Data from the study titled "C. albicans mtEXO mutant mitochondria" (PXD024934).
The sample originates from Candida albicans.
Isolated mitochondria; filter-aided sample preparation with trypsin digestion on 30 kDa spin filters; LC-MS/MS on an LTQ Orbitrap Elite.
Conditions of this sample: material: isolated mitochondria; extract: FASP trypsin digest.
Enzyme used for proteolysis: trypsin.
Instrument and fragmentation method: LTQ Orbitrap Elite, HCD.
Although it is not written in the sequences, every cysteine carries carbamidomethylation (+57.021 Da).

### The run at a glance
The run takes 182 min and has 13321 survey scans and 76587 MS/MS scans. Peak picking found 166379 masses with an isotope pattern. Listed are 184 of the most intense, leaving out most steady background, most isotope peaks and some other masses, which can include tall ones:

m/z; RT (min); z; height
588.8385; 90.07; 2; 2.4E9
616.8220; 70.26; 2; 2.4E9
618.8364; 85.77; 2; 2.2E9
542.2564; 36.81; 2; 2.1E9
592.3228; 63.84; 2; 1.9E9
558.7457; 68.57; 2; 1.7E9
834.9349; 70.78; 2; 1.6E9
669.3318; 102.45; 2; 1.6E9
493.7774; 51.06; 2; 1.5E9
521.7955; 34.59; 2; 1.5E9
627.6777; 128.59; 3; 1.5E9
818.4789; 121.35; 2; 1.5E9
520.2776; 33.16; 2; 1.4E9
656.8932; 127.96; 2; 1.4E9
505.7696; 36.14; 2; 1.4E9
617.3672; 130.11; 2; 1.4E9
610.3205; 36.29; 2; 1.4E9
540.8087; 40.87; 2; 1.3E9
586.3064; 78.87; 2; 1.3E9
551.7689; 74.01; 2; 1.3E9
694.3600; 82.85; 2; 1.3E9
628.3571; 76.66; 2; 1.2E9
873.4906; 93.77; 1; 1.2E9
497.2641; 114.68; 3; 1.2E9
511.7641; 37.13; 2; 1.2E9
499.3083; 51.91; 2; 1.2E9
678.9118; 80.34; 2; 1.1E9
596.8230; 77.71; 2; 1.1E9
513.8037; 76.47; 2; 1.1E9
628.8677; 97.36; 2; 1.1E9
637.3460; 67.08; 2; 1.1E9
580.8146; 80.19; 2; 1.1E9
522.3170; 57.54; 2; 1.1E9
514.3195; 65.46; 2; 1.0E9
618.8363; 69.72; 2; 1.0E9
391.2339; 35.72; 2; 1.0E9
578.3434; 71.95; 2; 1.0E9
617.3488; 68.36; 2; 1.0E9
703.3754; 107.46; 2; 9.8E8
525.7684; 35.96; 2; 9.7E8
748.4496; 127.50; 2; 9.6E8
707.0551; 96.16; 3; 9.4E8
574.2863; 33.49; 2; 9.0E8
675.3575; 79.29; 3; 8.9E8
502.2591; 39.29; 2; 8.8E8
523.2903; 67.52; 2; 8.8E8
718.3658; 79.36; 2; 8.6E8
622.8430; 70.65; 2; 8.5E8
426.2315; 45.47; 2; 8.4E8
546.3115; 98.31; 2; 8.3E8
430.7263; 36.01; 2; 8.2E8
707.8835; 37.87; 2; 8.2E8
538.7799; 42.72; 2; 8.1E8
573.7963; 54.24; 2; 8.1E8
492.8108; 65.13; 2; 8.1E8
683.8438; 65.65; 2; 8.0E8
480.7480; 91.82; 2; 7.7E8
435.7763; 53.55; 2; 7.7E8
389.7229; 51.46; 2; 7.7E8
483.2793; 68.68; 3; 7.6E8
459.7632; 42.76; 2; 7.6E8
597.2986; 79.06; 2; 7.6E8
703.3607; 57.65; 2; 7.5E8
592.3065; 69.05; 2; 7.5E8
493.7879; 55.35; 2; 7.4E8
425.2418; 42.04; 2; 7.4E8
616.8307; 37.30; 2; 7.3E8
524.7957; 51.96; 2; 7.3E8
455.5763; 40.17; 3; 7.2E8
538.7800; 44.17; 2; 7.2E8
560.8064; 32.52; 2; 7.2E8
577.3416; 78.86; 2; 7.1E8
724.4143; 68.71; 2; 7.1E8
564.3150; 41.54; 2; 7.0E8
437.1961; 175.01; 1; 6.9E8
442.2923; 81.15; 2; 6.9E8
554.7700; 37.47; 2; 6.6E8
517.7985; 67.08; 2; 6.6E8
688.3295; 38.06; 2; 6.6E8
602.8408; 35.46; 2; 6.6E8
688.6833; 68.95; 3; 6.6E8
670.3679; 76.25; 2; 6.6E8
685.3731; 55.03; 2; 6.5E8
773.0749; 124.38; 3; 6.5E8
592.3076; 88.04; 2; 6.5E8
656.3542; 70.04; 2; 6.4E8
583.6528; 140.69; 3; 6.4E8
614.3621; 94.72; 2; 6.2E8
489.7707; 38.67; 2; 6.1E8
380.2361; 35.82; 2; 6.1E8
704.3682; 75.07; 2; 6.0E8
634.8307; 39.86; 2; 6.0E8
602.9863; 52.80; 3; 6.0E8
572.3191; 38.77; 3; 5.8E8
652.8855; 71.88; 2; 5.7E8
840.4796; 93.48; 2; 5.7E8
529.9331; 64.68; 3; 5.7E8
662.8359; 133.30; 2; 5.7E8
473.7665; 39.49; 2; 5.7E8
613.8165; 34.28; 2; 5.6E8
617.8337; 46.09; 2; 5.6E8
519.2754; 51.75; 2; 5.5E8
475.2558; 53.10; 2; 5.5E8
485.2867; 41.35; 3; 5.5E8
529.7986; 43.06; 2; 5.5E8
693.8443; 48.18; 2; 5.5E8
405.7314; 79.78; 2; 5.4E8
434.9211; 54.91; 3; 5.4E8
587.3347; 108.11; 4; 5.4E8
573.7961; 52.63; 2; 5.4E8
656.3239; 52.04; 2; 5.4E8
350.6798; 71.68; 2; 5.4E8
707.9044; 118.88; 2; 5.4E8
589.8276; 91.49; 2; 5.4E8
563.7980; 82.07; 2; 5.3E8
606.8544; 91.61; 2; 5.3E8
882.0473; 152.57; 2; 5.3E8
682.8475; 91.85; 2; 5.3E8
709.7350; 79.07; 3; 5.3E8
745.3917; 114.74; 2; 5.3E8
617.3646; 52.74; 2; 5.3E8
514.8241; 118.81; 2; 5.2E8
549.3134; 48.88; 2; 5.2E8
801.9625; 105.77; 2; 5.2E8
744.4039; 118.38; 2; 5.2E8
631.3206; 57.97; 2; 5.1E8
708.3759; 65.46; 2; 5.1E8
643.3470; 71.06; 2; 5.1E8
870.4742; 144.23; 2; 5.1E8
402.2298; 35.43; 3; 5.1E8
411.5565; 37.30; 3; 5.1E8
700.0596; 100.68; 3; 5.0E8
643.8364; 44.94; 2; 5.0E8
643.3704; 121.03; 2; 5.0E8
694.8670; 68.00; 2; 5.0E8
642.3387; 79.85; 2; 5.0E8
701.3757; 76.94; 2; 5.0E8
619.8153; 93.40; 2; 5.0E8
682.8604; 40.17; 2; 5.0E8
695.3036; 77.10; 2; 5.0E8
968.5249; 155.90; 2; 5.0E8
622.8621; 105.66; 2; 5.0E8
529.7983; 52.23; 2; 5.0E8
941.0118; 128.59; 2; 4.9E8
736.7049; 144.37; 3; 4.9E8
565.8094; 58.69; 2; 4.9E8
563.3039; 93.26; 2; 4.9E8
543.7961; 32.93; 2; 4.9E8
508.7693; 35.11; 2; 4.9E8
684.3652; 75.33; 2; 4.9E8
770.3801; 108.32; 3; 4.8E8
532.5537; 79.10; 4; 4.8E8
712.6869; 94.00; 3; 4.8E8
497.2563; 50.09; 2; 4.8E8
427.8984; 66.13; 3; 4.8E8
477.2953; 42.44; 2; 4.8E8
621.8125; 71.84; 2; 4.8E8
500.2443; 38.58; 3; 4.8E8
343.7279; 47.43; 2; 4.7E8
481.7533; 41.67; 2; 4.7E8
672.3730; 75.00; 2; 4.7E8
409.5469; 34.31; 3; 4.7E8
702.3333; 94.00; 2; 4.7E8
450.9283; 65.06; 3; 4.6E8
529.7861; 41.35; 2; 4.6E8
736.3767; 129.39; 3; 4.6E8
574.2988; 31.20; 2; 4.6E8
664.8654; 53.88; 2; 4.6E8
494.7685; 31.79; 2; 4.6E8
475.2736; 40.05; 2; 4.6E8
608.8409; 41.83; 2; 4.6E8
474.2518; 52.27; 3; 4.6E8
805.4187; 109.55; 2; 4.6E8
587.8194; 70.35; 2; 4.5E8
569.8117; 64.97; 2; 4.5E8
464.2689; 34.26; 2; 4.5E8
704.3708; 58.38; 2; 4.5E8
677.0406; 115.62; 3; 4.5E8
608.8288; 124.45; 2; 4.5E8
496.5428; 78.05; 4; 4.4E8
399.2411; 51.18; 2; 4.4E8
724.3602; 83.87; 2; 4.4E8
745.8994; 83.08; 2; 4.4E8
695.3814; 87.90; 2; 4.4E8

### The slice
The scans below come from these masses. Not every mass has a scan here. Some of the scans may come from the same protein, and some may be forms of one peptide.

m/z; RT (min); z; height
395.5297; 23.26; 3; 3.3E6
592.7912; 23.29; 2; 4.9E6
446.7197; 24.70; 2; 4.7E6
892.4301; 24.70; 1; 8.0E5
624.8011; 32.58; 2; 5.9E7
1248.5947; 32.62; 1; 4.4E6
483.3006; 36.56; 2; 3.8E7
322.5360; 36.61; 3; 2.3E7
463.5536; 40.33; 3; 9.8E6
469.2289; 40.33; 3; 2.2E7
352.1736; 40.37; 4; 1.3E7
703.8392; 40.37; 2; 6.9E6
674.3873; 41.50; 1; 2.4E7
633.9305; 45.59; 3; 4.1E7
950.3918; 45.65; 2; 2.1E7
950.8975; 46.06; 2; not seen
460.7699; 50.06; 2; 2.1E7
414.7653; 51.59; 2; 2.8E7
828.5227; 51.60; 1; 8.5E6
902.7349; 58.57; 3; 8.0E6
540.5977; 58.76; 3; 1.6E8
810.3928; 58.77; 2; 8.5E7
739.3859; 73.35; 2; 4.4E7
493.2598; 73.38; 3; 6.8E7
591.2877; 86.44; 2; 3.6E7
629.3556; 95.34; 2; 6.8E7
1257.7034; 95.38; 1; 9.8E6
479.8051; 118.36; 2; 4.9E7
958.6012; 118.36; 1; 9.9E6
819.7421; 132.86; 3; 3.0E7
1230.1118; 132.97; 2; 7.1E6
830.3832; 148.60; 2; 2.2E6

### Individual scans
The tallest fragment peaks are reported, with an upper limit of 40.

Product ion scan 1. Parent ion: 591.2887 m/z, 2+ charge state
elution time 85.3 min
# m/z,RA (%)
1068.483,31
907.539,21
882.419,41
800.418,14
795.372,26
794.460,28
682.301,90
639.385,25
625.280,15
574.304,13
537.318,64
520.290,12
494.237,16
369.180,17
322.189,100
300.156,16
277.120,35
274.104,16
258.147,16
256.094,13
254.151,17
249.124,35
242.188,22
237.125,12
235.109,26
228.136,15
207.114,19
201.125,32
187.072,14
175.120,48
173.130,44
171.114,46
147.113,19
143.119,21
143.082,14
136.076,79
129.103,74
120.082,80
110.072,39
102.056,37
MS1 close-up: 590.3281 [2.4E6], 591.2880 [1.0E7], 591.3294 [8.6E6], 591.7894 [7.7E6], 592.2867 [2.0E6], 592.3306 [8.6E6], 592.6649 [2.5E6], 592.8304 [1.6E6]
Sequences that fit:
  LGESLGMGDFR (0.99)
From: Large ribosomal subunit protein uL29m (MRPL4, Q59RP7)
Annotation: [(322.19, "y2"), (682.30, "y6"), (120.08, "imm. F"), (175.12, "y1"), (171.11, "b2"), (173.13, "internal-SL-CO"), (882.42, "y8"), (102.06, "imm. E"), (201.13, "internal-SL"), (1068.48, "y10"), (143.12, "a2"), (369.18, "b4-H2O"), (300.16, "b3"), (274.10, "internal-GES"), (494.24, "y4"), (258.15, "internal-SLG"), (625.28, "y5"), (187.07, "internal-GE"), (256.09, "internal-GES-H2O")]

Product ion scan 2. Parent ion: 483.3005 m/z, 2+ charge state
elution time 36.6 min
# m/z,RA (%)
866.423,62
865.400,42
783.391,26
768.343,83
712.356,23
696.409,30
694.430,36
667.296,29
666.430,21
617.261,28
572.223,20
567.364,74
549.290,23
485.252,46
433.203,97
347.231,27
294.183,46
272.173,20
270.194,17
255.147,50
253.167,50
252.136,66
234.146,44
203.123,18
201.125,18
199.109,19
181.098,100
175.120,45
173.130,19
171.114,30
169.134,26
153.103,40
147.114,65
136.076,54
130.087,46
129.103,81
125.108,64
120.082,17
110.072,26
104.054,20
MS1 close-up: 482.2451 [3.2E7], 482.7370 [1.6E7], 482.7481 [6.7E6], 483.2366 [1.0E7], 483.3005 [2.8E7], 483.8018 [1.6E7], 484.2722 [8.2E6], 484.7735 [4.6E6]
Sequences that fit:
  LREPVVPR (0.99)
From: Large ribosomal subunit protein uL29m (MRPL4, Q59RP7)
Annotation: [(567.36, "y5"), (253.17, "b2-NH3"), (255.15, "y2-NH3"), (175.12, "y1"), (694.43, "b6"), (696.41, "y6"), (666.43, "a6"), (272.17, "y2"), (270.19, "b2")]

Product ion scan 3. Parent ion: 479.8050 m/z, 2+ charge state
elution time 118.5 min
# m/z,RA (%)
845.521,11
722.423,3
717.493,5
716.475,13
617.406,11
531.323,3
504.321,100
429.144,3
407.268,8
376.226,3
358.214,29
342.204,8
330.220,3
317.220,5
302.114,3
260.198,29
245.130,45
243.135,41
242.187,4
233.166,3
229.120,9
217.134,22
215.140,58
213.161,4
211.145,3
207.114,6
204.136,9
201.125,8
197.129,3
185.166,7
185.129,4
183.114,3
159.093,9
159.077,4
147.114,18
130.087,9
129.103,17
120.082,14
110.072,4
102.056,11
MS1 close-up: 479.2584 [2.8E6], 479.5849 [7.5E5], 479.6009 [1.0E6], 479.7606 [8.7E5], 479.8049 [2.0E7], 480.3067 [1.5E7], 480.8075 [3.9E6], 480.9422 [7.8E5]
Sequences that fit:
  IEVIPFLK (0.99)
From: Large ribosomal subunit protein uL29m (MRPL4, Q59RP7)
Annotation: [(504.32, "y4"), (215.14, "a2"), (245.13, "internal-PF"), (243.14, "b2"), (358.21, "internal-IPF"), (260.20, "y2"), (217.13, "internal-PF-CO"), (147.11, "y1"), (129.10, "y1-H2O"), (120.08, "imm. F"), (716.48, "y6"), (845.52, "y7"), (617.41, "y5"), (102.06, "imm. E"), (130.09, "y1-NH3"), (229.12, "internal-EV"), (201.13, "internal-EV-CO"), (342.20, "b3"), (407.27, "y3"), (185.17, "internal-VI-CO"), (213.16, "internal-VI"), (242.19, "y2-H2O"), (211.15, "internal-IP")]

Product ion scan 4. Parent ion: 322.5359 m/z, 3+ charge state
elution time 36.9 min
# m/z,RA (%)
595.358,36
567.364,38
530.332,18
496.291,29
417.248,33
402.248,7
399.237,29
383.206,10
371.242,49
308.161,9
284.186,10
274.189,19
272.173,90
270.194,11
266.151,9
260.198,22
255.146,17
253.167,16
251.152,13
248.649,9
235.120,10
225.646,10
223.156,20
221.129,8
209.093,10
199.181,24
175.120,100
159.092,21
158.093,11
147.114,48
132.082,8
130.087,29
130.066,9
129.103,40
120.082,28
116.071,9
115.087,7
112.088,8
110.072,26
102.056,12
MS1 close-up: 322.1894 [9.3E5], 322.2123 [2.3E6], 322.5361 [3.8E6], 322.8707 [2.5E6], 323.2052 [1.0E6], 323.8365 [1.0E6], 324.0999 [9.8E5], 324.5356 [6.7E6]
Same neutral mass as scan 2, in a different charge state and at about the same time. Recurring here: scan 2's b2, y1, y2 and y5.
Sequences that fit:
  LREPVVPR (0.99)
From: Large ribosomal subunit protein uL29m (MRPL4, Q59RP7)
Annotation: [(175.12, "y1"), (272.17, "y2"), (371.24, "y3"), (567.36, "y5"), (595.36, "b5"), (399.24, "b3"), (496.29, "b4"), (255.15, "y2-NH3"), (253.17, "b2-NH3"), (102.06, "imm. E"), (270.19, "b2"), (158.09, "y1-NH3"), (383.21, "internal-REP"), (284.19, "y5++"), (248.65, "b4++"), (112.09, "imm. R-NH3")]

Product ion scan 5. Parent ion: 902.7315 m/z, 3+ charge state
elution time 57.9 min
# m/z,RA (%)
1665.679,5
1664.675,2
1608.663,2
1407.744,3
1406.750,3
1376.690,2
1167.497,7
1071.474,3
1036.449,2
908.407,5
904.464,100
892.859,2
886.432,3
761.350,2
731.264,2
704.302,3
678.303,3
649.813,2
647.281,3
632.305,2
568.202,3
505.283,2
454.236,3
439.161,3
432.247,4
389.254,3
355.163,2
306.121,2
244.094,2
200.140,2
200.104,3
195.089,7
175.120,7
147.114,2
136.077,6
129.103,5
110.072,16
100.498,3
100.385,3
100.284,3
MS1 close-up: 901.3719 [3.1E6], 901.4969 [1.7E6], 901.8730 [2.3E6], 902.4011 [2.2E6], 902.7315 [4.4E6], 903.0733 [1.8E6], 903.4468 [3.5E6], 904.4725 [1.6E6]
Sequences that fit:
  QAIESHMQQEENIGGYEEEQNKN with an M+1 precursor (0.35)
  QAIESHMQQEEN[+0.9840]IGGYEEEQNKN (0.15)
  something else (0.50)
The 1 Da shift has two readings: isotope or deamidation.
From: Large ribosomal subunit protein uL29m (MRPL4, Q59RP7), if the peptide is right
Annotation for the leading candidate: [(110.07, "imm. H"), (1167.50, "y10"), (136.08, "imm. Y"), (908.41, "b16++"), (704.30, "b12-H2O++"), (200.10, "b2"), (647.28, "b11-H2O++"), (761.35, "y6"), (632.31, "y5"), (1036.45, "b9-NH3")]

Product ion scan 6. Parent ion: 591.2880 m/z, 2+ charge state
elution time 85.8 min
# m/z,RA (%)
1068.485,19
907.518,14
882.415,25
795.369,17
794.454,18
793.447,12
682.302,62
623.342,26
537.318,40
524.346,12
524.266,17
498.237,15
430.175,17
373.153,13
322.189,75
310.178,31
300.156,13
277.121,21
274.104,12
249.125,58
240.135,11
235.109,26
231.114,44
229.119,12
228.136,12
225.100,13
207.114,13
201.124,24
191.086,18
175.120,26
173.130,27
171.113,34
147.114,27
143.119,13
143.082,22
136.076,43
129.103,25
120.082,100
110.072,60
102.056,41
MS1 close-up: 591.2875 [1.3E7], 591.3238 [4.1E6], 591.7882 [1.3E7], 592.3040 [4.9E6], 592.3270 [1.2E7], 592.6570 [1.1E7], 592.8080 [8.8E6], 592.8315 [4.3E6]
Same precursor as scan 1. Shared peaks include scan 1's b2, b3, y1, y2, y6, y8 and y10.
Sequences that fit:
  LGESLGMGDFR (0.99)
From: Large ribosomal subunit protein uL29m (MRPL4, Q59RP7)
Annotation: [(120.08, "imm. F"), (322.19, "y2"), (682.30, "y6"), (102.06, "imm. E"), (171.11, "b2"), (175.12, "y1"), (882.42, "y8"), (1068.49, "y10"), (143.12, "a2"), (300.16, "b3"), (274.10, "internal-GES")]

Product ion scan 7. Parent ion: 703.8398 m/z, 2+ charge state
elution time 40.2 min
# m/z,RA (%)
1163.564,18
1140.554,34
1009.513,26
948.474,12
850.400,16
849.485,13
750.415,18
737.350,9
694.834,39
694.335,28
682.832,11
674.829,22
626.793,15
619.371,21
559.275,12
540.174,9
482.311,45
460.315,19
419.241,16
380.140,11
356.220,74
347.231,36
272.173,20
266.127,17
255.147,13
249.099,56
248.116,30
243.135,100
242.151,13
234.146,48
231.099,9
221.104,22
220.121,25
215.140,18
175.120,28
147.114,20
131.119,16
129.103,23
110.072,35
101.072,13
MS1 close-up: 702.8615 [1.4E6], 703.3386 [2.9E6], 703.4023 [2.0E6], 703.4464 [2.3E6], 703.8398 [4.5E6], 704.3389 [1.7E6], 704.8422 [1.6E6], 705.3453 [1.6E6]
Sequences that fit:
  QHMCVMHPLPR with an M+1 precursor (0.99)
From: Pyrimidine-specific carbamoyl phosphate synthase-aspartate carbamoyl transferase (URA2, A0A1D8PTD1)
Annotation: [(249.10, "b2-NH3"), (482.31, "y4"), (694.83, "precursor-NH3++"), (110.07, "imm. H"), (1140.55, "y9"), (248.12, "b2-H2O"), (694.34, "precursor-H2O++"), (175.12, "y1"), (1009.51, "y8"), (619.37, "y5"), (272.17, "y2"), (750.42, "y6"), (266.13, "b2"), (101.07, "a1"), (849.49, "y7"), (255.15, "y2-NH3"), (380.14, "b3-NH3"), (540.17, "b4-NH3")]

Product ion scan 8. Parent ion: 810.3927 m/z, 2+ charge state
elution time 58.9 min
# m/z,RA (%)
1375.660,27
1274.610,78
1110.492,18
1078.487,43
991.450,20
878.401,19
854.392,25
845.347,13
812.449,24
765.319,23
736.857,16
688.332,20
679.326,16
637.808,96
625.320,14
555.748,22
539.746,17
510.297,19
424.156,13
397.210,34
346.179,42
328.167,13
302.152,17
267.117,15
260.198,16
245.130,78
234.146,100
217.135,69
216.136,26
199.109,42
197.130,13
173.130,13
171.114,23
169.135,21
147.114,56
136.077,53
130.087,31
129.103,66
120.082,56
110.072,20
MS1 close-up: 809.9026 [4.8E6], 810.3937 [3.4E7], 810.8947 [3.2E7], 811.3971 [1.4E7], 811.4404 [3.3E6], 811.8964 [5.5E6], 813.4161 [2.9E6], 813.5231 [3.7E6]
Sequences that fit:
  FPTPVSHNDDLYSK (0.99)
From: Large ribosomal subunit protein uL1 (RPL10A, Q9UVJ4)
Annotation: [(234.15, "y2"), (637.81, "y11++"), (1274.61, "y11"), (245.13, "b2"), (217.14, "a2"), (129.10, "y1-H2O"), (120.08, "imm. F"), (147.11, "y1"), (136.08, "imm. Y"), (1078.49, "y9"), (199.11, "internal-PT"), (346.18, "b3"), (397.21, "y3"), (130.09, "y1-NH3"), (1375.66, "y12"), (216.14, "y2-H2O"), (854.39, "y7"), (171.11, "internal-PT-CO"), (555.75, "b10++"), (169.14, "internal-PV-CO"), (991.45, "y8"), (110.07, "imm. H"), (688.33, "y12++"), (510.30, "y4"), (1110.49, "b10"), (539.75, "y9++"), (679.33, "y12-H2O++"), (736.86, "y13++"), (625.32, "y5"), (197.13, "internal-PV"), (328.17, "b3-H2O")]

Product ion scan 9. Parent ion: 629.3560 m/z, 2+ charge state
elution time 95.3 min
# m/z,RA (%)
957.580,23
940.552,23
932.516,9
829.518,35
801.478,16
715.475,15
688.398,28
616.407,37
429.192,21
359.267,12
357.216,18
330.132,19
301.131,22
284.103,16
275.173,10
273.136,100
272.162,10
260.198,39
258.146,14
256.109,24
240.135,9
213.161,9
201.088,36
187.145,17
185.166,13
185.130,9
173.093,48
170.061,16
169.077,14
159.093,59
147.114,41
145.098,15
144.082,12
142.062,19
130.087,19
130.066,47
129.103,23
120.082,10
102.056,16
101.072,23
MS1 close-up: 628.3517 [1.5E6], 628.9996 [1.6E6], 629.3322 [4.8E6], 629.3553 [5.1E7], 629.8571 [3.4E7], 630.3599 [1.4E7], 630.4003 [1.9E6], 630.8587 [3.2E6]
Sequences that fit:
  NWQNVGSLVIK (0.99)
From: Large ribosomal subunit protein uL1 (RPL10A, Q9UVJ4)
Annotation: [(273.14, "a2"), (159.09, "imm. W"), (147.11, "y1"), (260.20, "y2"), (616.41, "y6"), (829.52, "y8"), (940.55, "y9-NH3"), (101.07, "imm. Q"), (129.10, "y1-H2O"), (957.58, "y9"), (301.13, "b2"), (429.19, "b3"), (130.09, "y1-NH3"), (357.22, "internal-VGSL"), (284.10, "b2-NH3"), (715.48, "y7"), (258.15, "internal-GSL"), (185.17, "internal-LV-CO"), (359.27, "y3"), (213.16, "internal-LV"), (240.14, "internal-GSL-H2O")]

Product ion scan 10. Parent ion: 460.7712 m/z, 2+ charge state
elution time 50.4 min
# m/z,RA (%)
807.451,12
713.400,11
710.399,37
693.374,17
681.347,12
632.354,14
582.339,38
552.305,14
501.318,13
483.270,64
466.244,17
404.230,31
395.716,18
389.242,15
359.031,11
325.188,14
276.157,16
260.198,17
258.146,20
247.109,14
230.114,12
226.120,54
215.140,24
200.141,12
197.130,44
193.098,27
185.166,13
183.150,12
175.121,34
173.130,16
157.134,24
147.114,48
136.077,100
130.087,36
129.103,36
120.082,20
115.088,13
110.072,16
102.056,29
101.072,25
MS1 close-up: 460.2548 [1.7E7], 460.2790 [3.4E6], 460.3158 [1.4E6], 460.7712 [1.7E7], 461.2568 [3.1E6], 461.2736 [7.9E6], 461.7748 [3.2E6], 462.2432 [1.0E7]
Sequences that fit:
  LPQVPRPN (0.99)
From: Large ribosomal subunit protein uL1 (RPL10A, Q9UVJ4)
Annotation: [(483.27, "y4"), (582.34, "y5"), (710.40, "y6"), (404.23, "y7++"), (101.07, "imm. Q"), (395.72, "y7-NH3++"), (466.24, "y4-NH3"), (693.37, "y6-NH3"), (325.19, "internal-PQV"), (183.15, "a2"), (807.45, "y7"), (230.11, "y2")]

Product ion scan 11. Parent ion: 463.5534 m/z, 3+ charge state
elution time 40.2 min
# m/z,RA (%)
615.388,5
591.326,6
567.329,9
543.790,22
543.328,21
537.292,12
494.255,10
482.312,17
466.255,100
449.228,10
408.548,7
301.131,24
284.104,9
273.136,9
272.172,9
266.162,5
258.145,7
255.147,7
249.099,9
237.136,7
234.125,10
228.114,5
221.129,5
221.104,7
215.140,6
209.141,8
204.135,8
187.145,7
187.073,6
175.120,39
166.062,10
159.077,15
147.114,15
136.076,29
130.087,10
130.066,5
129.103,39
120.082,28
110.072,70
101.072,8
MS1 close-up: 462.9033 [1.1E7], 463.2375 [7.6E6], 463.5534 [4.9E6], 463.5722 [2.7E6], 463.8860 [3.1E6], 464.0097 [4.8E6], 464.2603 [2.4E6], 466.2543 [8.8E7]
Sequences that fit:
  [-17.0265]-QHMCVMHPLPR (0.90)
From: Pyrimidine-specific carbamoyl phosphate synthase-aspartate carbamoyl transferase (URA2, A0A1D8PTD1)
Annotation: [(110.07, "imm. H"), (175.12, "y1"), (482.31, "y4"), (272.17, "y2"), (249.10, "b2"), (101.07, "imm. Q"), (221.10, "a2"), (255.15, "y2-NH3")]

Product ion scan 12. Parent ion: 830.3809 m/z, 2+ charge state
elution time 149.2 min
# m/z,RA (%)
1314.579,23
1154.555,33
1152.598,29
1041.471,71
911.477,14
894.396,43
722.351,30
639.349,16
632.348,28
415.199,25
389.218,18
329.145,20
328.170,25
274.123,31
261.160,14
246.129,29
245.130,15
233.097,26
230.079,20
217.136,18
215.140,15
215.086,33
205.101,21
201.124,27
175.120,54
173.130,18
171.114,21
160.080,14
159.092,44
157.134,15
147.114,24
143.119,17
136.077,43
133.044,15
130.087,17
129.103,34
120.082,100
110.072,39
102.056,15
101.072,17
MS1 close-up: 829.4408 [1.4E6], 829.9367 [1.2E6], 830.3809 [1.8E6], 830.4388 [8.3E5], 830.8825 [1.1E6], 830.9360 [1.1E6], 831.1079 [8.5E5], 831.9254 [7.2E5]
Sequences that fit:
  MTICIFGDAFDVDR (0.99)
From: Large ribosomal subunit protein uL1 (RPL10A, Q9UVJ4)
Annotation: [(120.08, "imm. F"), (1041.47, "y9"), (175.12, "y1"), (894.40, "y8"), (1154.56, "y10"), (215.09, "b2-H2O"), (274.12, "internal-IC"), (722.35, "y6"), (246.13, "internal-IC-CO"), (233.10, "b2"), (328.17, "b3-H2O"), (1314.58, "y11"), (205.10, "a2"), (389.22, "y3"), (133.04, "imm. C(cam)"), (215.14, "internal-TI"), (261.16, "internal-IF")]

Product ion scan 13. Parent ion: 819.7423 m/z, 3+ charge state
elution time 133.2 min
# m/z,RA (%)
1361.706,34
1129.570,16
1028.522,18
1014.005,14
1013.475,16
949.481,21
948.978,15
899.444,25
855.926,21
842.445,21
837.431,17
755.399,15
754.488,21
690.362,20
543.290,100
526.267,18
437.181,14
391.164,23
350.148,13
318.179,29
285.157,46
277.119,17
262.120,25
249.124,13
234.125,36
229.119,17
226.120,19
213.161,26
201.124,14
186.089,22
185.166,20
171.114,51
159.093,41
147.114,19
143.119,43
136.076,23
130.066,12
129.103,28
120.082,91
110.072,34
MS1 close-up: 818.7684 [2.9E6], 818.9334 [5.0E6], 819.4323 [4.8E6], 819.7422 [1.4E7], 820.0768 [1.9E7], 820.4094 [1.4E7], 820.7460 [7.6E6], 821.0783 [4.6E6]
Sequences that fit:
  VANFEVSPDHPLWQFFPQGNK (0.99)
From: Large ribosomal subunit protein uL29m (MRPL4, Q59RP7)
Annotation: [(543.29, "y5"), (120.08, "imm. F"), (171.11, "b2"), (285.16, "b3"), (143.12, "a2"), (159.09, "imm. W"), (234.13, "internal-NF-CO"), (1361.71, "y11"), (110.07, "imm. H"), (318.18, "y3"), (129.10, "y1-H2O"), (262.12, "internal-NF"), (899.44, "y15++"), (391.16, "internal-NFE"), (186.09, "internal-AN"), (855.93, "y14++"), (949.48, "y16++ 13C"), (690.36, "y6"), (226.12, "internal-PQ"), (147.11, "y1"), (526.27, "y5-NH3"), (277.12, "internal-FE"), (837.43, "y7"), (229.12, "internal-EV"), (948.98, "y16++"), (437.18, "internal-SPDH"), (201.12, "internal-EV-CO"), (350.15, "internal-PDH"), (249.12, "internal-FE-CO")]

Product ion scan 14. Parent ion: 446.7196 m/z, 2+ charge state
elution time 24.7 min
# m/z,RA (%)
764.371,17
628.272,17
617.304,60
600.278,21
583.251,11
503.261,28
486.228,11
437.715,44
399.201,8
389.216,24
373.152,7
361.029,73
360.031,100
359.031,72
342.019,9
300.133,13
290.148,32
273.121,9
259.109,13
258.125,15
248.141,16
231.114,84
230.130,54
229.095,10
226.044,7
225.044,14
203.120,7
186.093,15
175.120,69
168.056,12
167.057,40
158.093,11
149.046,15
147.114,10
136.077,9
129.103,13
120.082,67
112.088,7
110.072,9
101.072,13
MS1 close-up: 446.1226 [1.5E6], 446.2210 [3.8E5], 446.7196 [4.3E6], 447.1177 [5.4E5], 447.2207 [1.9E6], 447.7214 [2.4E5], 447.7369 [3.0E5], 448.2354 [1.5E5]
Sequences that fit:
  QFNNVDR (0.99)
From: Large ribosomal subunit protein uL29m (MRPL4, Q59RP7)
Annotation: [(175.12, "y1"), (120.08, "imm. F"), (617.30, "y5"), (437.72, "precursor-H2O++"), (290.15, "y2"), (503.26, "y4"), (389.22, "y3"), (600.28, "y5-NH3"), (764.37, "y6"), (248.14, "a2"), (258.13, "b2-H2O"), (101.07, "a1"), (259.11, "b2-NH3"), (158.09, "y1-NH3"), (229.10, "internal-NN"), (273.12, "y2-NH3"), (112.09, "imm. R-NH3"), (373.15, "b3-NH3")]

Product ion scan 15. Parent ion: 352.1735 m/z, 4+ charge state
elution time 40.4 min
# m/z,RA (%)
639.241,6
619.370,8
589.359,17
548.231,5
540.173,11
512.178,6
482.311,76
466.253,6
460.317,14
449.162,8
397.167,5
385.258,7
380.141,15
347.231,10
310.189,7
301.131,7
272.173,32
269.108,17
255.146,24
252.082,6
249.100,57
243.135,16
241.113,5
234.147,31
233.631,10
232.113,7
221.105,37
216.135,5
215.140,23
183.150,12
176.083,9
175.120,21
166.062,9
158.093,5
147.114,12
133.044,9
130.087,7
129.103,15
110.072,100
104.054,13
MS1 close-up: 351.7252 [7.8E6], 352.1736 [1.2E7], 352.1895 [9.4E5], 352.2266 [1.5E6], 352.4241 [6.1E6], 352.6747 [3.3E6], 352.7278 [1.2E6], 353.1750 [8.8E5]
Compared with scan 11, this peptide measures about 17.03 Da heavier. The peaks in common include that scan's y1, y2 and y4.
Sequences that fit:
  QHMCVMHPLPR (0.99)
From: Pyrimidine-specific carbamoyl phosphate synthase-aspartate carbamoyl transferase (URA2, A0A1D8PTD1)
Annotation: [(110.07, "imm. H"), (482.31, "y4"), (249.10, "b2-NH3"), (272.17, "y2"), (255.15, "y2-NH3"), (175.12, "y1"), (269.11, "internal-HM"), (380.14, "b3-NH3"), (104.05, "imm. M"), (540.17, "b4-NH3"), (133.04, "imm. C(cam)"), (619.37, "y5"), (385.26, "y3"), (310.19, "y5++"), (639.24, "b5-NH3"), (241.11, "internal-HM-CO"), (397.17, "b3"), (158.09, "y1-NH3")]

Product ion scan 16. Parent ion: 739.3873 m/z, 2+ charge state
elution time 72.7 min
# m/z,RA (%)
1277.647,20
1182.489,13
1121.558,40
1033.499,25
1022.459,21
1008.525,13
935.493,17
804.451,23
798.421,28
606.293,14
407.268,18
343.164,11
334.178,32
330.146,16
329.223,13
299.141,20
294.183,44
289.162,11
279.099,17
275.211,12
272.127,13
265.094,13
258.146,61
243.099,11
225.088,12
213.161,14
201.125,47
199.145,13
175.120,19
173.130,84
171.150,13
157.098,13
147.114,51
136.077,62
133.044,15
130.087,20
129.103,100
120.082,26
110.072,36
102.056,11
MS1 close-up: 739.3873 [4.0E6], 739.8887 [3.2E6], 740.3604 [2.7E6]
Sequences that fit:
  SLGVDAMSVDDLKK (0.99)
From: Large ribosomal subunit protein uL1 (RPL10A, Q9UVJ4)
Annotation: [(129.10, "y1-H2O"), (173.13, "a2"), (258.15, "b3"), (147.11, "y1"), (201.13, "b2"), (1121.56, "y10"), (804.45, "y7"), (130.09, "y1-NH3"), (1277.65, "y12"), (935.49, "y8"), (272.13, "internal-GVD"), (275.21, "y2"), (343.16, "internal-GVDA")]

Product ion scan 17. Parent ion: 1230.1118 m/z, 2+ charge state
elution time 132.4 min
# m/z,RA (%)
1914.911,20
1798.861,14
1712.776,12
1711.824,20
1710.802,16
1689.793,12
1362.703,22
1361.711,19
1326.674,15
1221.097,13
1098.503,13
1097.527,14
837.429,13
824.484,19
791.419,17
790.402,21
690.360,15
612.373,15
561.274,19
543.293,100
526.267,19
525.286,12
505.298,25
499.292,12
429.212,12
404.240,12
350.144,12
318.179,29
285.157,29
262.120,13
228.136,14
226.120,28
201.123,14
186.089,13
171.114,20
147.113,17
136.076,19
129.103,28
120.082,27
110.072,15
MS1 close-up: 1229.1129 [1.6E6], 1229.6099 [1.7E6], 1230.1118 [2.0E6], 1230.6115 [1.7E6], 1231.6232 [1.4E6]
Sequences that fit:
  VANFEVSPDHPLWQFFPQGNK with an M+2 precursor (0.75)
  VANFEVSPDHPLWQ[+0.9840]FFPQGNK with an M+1 precursor (0.15)
The 1 Da shift has two readings: isotope or deamidation.
From: Large ribosomal subunit protein uL29m (MRPL4, Q59RP7)
Annotation for the leading candidate: [(543.29, "y5"), (285.16, "b3"), (318.18, "y3"), (129.10, "y1-H2O"), (226.12, "internal-PQ"), (120.08, "imm. F"), (1914.91, "b16"), (171.11, "b2"), (526.27, "y5-NH3"), (1361.71, "y11"), (561.27, "b5"), (147.11, "y1"), (110.07, "imm. H"), (690.36, "y6"), (262.12, "internal-NF"), (186.09, "internal-AN"), (837.43, "y7"), (429.21, "y4-NH3"), (525.29, "internal-PLWQ")]

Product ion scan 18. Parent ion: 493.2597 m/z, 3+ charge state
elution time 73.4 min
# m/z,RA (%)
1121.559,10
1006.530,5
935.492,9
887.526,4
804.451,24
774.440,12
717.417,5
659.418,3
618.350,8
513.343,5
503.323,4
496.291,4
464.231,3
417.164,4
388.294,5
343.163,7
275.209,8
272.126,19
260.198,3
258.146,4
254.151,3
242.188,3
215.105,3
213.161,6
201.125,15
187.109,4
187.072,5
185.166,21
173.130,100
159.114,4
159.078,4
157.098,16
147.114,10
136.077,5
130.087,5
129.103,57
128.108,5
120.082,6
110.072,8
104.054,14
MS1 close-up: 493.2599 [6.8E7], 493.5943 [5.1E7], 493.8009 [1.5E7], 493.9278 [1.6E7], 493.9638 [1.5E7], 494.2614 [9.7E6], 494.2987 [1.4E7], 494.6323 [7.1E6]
Same neutral mass as scan 16, at another charge. Recurring here: that scan's b2, b3, y1, y2, y7, y8 and y10.
Sequences that fit:
  SLGVDAMSVDDLKK (0.99)
From: Large ribosomal subunit protein uL1 (RPL10A, Q9UVJ4)
Annotation: [(173.13, "a2"), (129.10, "y1-H2O"), (804.45, "y7"), (272.13, "internal-GVD"), (157.10, "internal-GV"), (201.13, "b2"), (104.05, "imm. M"), (1121.56, "y10"), (147.11, "y1"), (935.49, "y8"), (275.21, "y2"), (618.35, "y5"), (343.16, "internal-GVDA"), (717.42, "y6"), (1006.53, "y9"), (388.29, "y3"), (187.07, "internal-DA"), (130.09, "y1-NH3"), (417.16, "internal-SVDD"), (503.32, "y4"), (258.15, "b3"), (159.11, "internal-SV-CO"), (187.11, "internal-SV"), (159.08, "internal-DA-CO"), (215.11, "internal-VD"), (242.19, "internal-LK")]

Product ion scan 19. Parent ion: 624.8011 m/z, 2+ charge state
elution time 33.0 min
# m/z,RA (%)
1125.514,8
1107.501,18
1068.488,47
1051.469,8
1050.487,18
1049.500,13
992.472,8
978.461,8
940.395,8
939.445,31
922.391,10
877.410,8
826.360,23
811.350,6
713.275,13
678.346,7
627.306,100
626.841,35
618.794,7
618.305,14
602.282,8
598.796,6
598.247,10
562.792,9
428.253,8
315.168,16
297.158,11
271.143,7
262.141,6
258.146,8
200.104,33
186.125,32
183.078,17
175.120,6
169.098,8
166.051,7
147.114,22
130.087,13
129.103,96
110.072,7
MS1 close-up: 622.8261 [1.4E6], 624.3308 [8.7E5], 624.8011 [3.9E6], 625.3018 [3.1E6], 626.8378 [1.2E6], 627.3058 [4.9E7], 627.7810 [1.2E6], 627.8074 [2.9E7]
Sequences that fit:
  AQATMQDDIQK (0.99)
From: Large ribosomal subunit protein uL29m (MRPL4, Q59RP7)
Annotation: [(129.10, "y1-H2O"), (200.10, "b2"), (147.11, "y1"), (183.08, "b2-NH3"), (130.09, "y1-NH3"), (1049.50, "y9"), (978.46, "y8"), (258.15, "y2-NH3"), (877.41, "y7"), (271.14, "b3")]

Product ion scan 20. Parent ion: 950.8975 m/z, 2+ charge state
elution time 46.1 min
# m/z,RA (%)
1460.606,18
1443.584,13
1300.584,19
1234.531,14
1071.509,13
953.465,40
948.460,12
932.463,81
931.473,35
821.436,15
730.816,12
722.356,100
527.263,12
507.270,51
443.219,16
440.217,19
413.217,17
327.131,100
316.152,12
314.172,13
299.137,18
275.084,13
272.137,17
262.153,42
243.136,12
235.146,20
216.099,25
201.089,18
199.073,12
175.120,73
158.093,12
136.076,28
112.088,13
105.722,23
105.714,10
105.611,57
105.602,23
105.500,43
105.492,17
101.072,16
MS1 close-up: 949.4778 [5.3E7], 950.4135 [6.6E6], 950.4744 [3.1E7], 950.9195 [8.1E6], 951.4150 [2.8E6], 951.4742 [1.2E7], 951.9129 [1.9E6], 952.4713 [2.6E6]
Sequences that fit:
  YVNCEADEVEDYHEK with an M+1 precursor (0.50)
  something else (0.50)
From: Large ribosomal subunit protein uL29m (MRPL4, Q59RP7), if the peptide is right
Annotation: [(136.08, "imm. Y"), (235.15, "a2"), (413.22, "y3"), (1234.53, "y10")]

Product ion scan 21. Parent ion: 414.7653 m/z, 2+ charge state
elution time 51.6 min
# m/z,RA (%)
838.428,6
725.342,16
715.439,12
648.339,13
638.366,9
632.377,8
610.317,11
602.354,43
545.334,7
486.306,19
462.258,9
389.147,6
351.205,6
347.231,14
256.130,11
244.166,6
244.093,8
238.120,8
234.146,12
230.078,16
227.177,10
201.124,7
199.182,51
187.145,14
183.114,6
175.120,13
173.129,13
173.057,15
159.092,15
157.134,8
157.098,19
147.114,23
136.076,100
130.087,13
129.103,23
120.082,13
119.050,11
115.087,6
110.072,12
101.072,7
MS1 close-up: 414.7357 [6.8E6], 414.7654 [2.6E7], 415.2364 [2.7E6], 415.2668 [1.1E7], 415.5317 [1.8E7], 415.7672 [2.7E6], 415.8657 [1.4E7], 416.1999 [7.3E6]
Sequences that fit:
  LLGPTLSK (0.99)
From: Large ribosomal subunit protein uL1 (RPL10A, Q9UVJ4)
Annotation: [(199.18, "a2"), (602.35, "y6"), (129.10, "y1-H2O"), (147.11, "y1"), (347.23, "y3"), (130.09, "y1-NH3"), (715.44, "y7"), (234.15, "y2"), (256.13, "internal-GPT"), (227.18, "b2"), (238.12, "internal-GPT-H2O"), (545.33, "y5")]

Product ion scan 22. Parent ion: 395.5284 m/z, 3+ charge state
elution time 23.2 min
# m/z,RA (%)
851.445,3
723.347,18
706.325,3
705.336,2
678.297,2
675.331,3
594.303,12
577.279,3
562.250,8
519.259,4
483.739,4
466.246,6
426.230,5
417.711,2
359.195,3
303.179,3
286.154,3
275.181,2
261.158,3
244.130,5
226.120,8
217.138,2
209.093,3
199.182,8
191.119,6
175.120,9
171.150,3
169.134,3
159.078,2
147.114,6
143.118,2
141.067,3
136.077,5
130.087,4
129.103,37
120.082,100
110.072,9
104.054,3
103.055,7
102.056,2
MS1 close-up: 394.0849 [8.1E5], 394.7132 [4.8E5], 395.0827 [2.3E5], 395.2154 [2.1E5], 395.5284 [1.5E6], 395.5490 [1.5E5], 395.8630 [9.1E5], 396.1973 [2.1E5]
Sequences that fit:
  FADKEQYQR (0.99)
From: Pyrimidine-specific carbamoyl phosphate synthase-aspartate carbamoyl transferase (URA2, A0A1D8PTD1)
Annotation: [(120.08, "imm. F"), (723.35, "y5"), (594.30, "y4"), (175.12, "y1"), (466.25, "y3"), (191.12, "a2"), (136.08, "imm. Y"), (426.23, "y6++"), (244.13, "internal-DK"), (483.74, "y7++"), (519.26, "y8++"), (577.28, "y4-NH3"), (851.45, "y6"), (706.33, "y5-NH3"), (303.18, "y2"), (286.15, "y2-NH3"), (417.71, "y6-NH3++"), (102.06, "imm. E"), (705.34, "y5-H2O")]

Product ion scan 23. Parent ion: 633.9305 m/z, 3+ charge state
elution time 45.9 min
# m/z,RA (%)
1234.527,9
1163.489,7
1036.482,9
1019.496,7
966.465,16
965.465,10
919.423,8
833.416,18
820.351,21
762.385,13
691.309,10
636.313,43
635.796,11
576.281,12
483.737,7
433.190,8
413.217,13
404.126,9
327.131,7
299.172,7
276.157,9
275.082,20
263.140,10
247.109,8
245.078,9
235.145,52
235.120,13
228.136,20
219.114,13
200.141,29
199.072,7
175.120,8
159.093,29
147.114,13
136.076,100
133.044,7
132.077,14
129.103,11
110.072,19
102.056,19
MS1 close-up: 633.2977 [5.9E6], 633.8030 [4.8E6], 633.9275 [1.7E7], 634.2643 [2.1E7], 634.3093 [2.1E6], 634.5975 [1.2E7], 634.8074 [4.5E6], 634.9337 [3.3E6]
Sequences that fit:
  YVNCEADEVEDYHEK (0.99)
From: Large ribosomal subunit protein uL29m (MRPL4, Q59RP7)
Annotation: [(136.08, "imm. Y"), (235.15, "a2"), (820.35, "y6"), (275.08, "internal-NC"), (102.06, "imm. E"), (110.07, "imm. H"), (413.22, "y3"), (147.11, "y1"), (576.28, "y4"), (129.10, "y1-H2O"), (691.31, "y5"), (263.14, "b2"), (245.08, "internal-DE"), (404.13, "internal-NCE"), (276.16, "y2"), (1234.53, "y10"), (919.42, "y7"), (133.04, "imm. C(cam)"), (1163.49, "y9")]

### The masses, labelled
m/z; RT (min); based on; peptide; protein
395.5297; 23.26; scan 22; FADKEQYQR; URA2
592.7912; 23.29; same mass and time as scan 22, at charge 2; FADKEQYQR; URA2
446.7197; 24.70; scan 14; QFNNVDR; MRPL4
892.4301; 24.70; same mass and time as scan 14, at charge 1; QFNNVDR; MRPL4
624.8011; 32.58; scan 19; AQATMQDDIQK; MRPL4
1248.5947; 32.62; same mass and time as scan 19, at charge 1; AQATMQDDIQK; MRPL4
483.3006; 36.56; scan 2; LREPVVPR; MRPL4
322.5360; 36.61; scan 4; LREPVVPR; MRPL4
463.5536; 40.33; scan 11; [-17.0265]-QHMCVMHPLPR; URA2
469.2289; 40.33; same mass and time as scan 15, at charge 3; QHMCVMHPLPR; URA2
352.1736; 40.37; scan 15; QHMCVMHPLPR; URA2
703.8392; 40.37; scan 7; QHMCVMHPLPR with an M+1 precursor; URA2
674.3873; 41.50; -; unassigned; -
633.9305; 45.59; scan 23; YVNCEADEVEDYHEK; MRPL4
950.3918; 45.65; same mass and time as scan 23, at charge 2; YVNCEADEVEDYHEK; MRPL4
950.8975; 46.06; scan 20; YVNCEADEVEDYHEK with an M+1 precursor (only a guess); MRPL4, if the peptide is right
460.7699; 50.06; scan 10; LPQVPRPN; RPL10A
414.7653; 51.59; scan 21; LLGPTLSK; RPL10A
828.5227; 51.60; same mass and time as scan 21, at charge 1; LLGPTLSK; RPL10A
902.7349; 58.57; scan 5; QAIESHMQQEENIGGYEEEQNKN with an M+1 precursor (only a guess); MRPL4, if the peptide is right
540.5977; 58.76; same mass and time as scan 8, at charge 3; FPTPVSHNDDLYSK; RPL10A
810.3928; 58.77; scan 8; FPTPVSHNDDLYSK; RPL10A
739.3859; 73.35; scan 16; SLGVDAMSVDDLKK; RPL10A
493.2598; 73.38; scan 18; SLGVDAMSVDDLKK; RPL10A
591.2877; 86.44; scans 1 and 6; LGESLGMGDFR; MRPL4
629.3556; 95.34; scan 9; NWQNVGSLVIK; RPL10A
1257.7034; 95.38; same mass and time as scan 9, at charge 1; NWQNVGSLVIK; RPL10A
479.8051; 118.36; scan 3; IEVIPFLK; MRPL4
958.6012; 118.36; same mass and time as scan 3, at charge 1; IEVIPFLK; MRPL4
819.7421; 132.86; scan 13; VANFEVSPDHPLWQFFPQGNK; MRPL4
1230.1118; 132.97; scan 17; VANFEVSPDHPLWQFFPQGNK with an M+2 precursor (uncertain); MRPL4
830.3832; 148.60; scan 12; MTICIFGDAFDVDR; RPL10A

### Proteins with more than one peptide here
- Scans 1, 2, 3, 4, 6, 13, 14, 17, 19 and 23: 7 peptides of Large ribosomal subunit protein uL29m (MRPL4, Q59RP7). These scans cover residues 33-61, 112-129, 152-162, 171-185 and 279-286 of its 309 residues. Scans 5 and 20 may belong here too.
- Scans 7, 11, 15 and 22: 2 peptides of Pyrimidine-specific carbamoyl phosphate synthase-aspartate carbamoyl transferase (URA2, A0A1D8PTD1). These scans cover residues 2142-2150 and 2167-2177 of its 2216 residues.
- Scans 8, 9, 10, 12, 16, 18 and 21: 6 peptides of Large ribosomal subunit protein uL1 (RPL10A, Q9UVJ4). These scans cover residues 55-76, 79-92, 123-130, 134-147 and 197-207 of its 217 residues.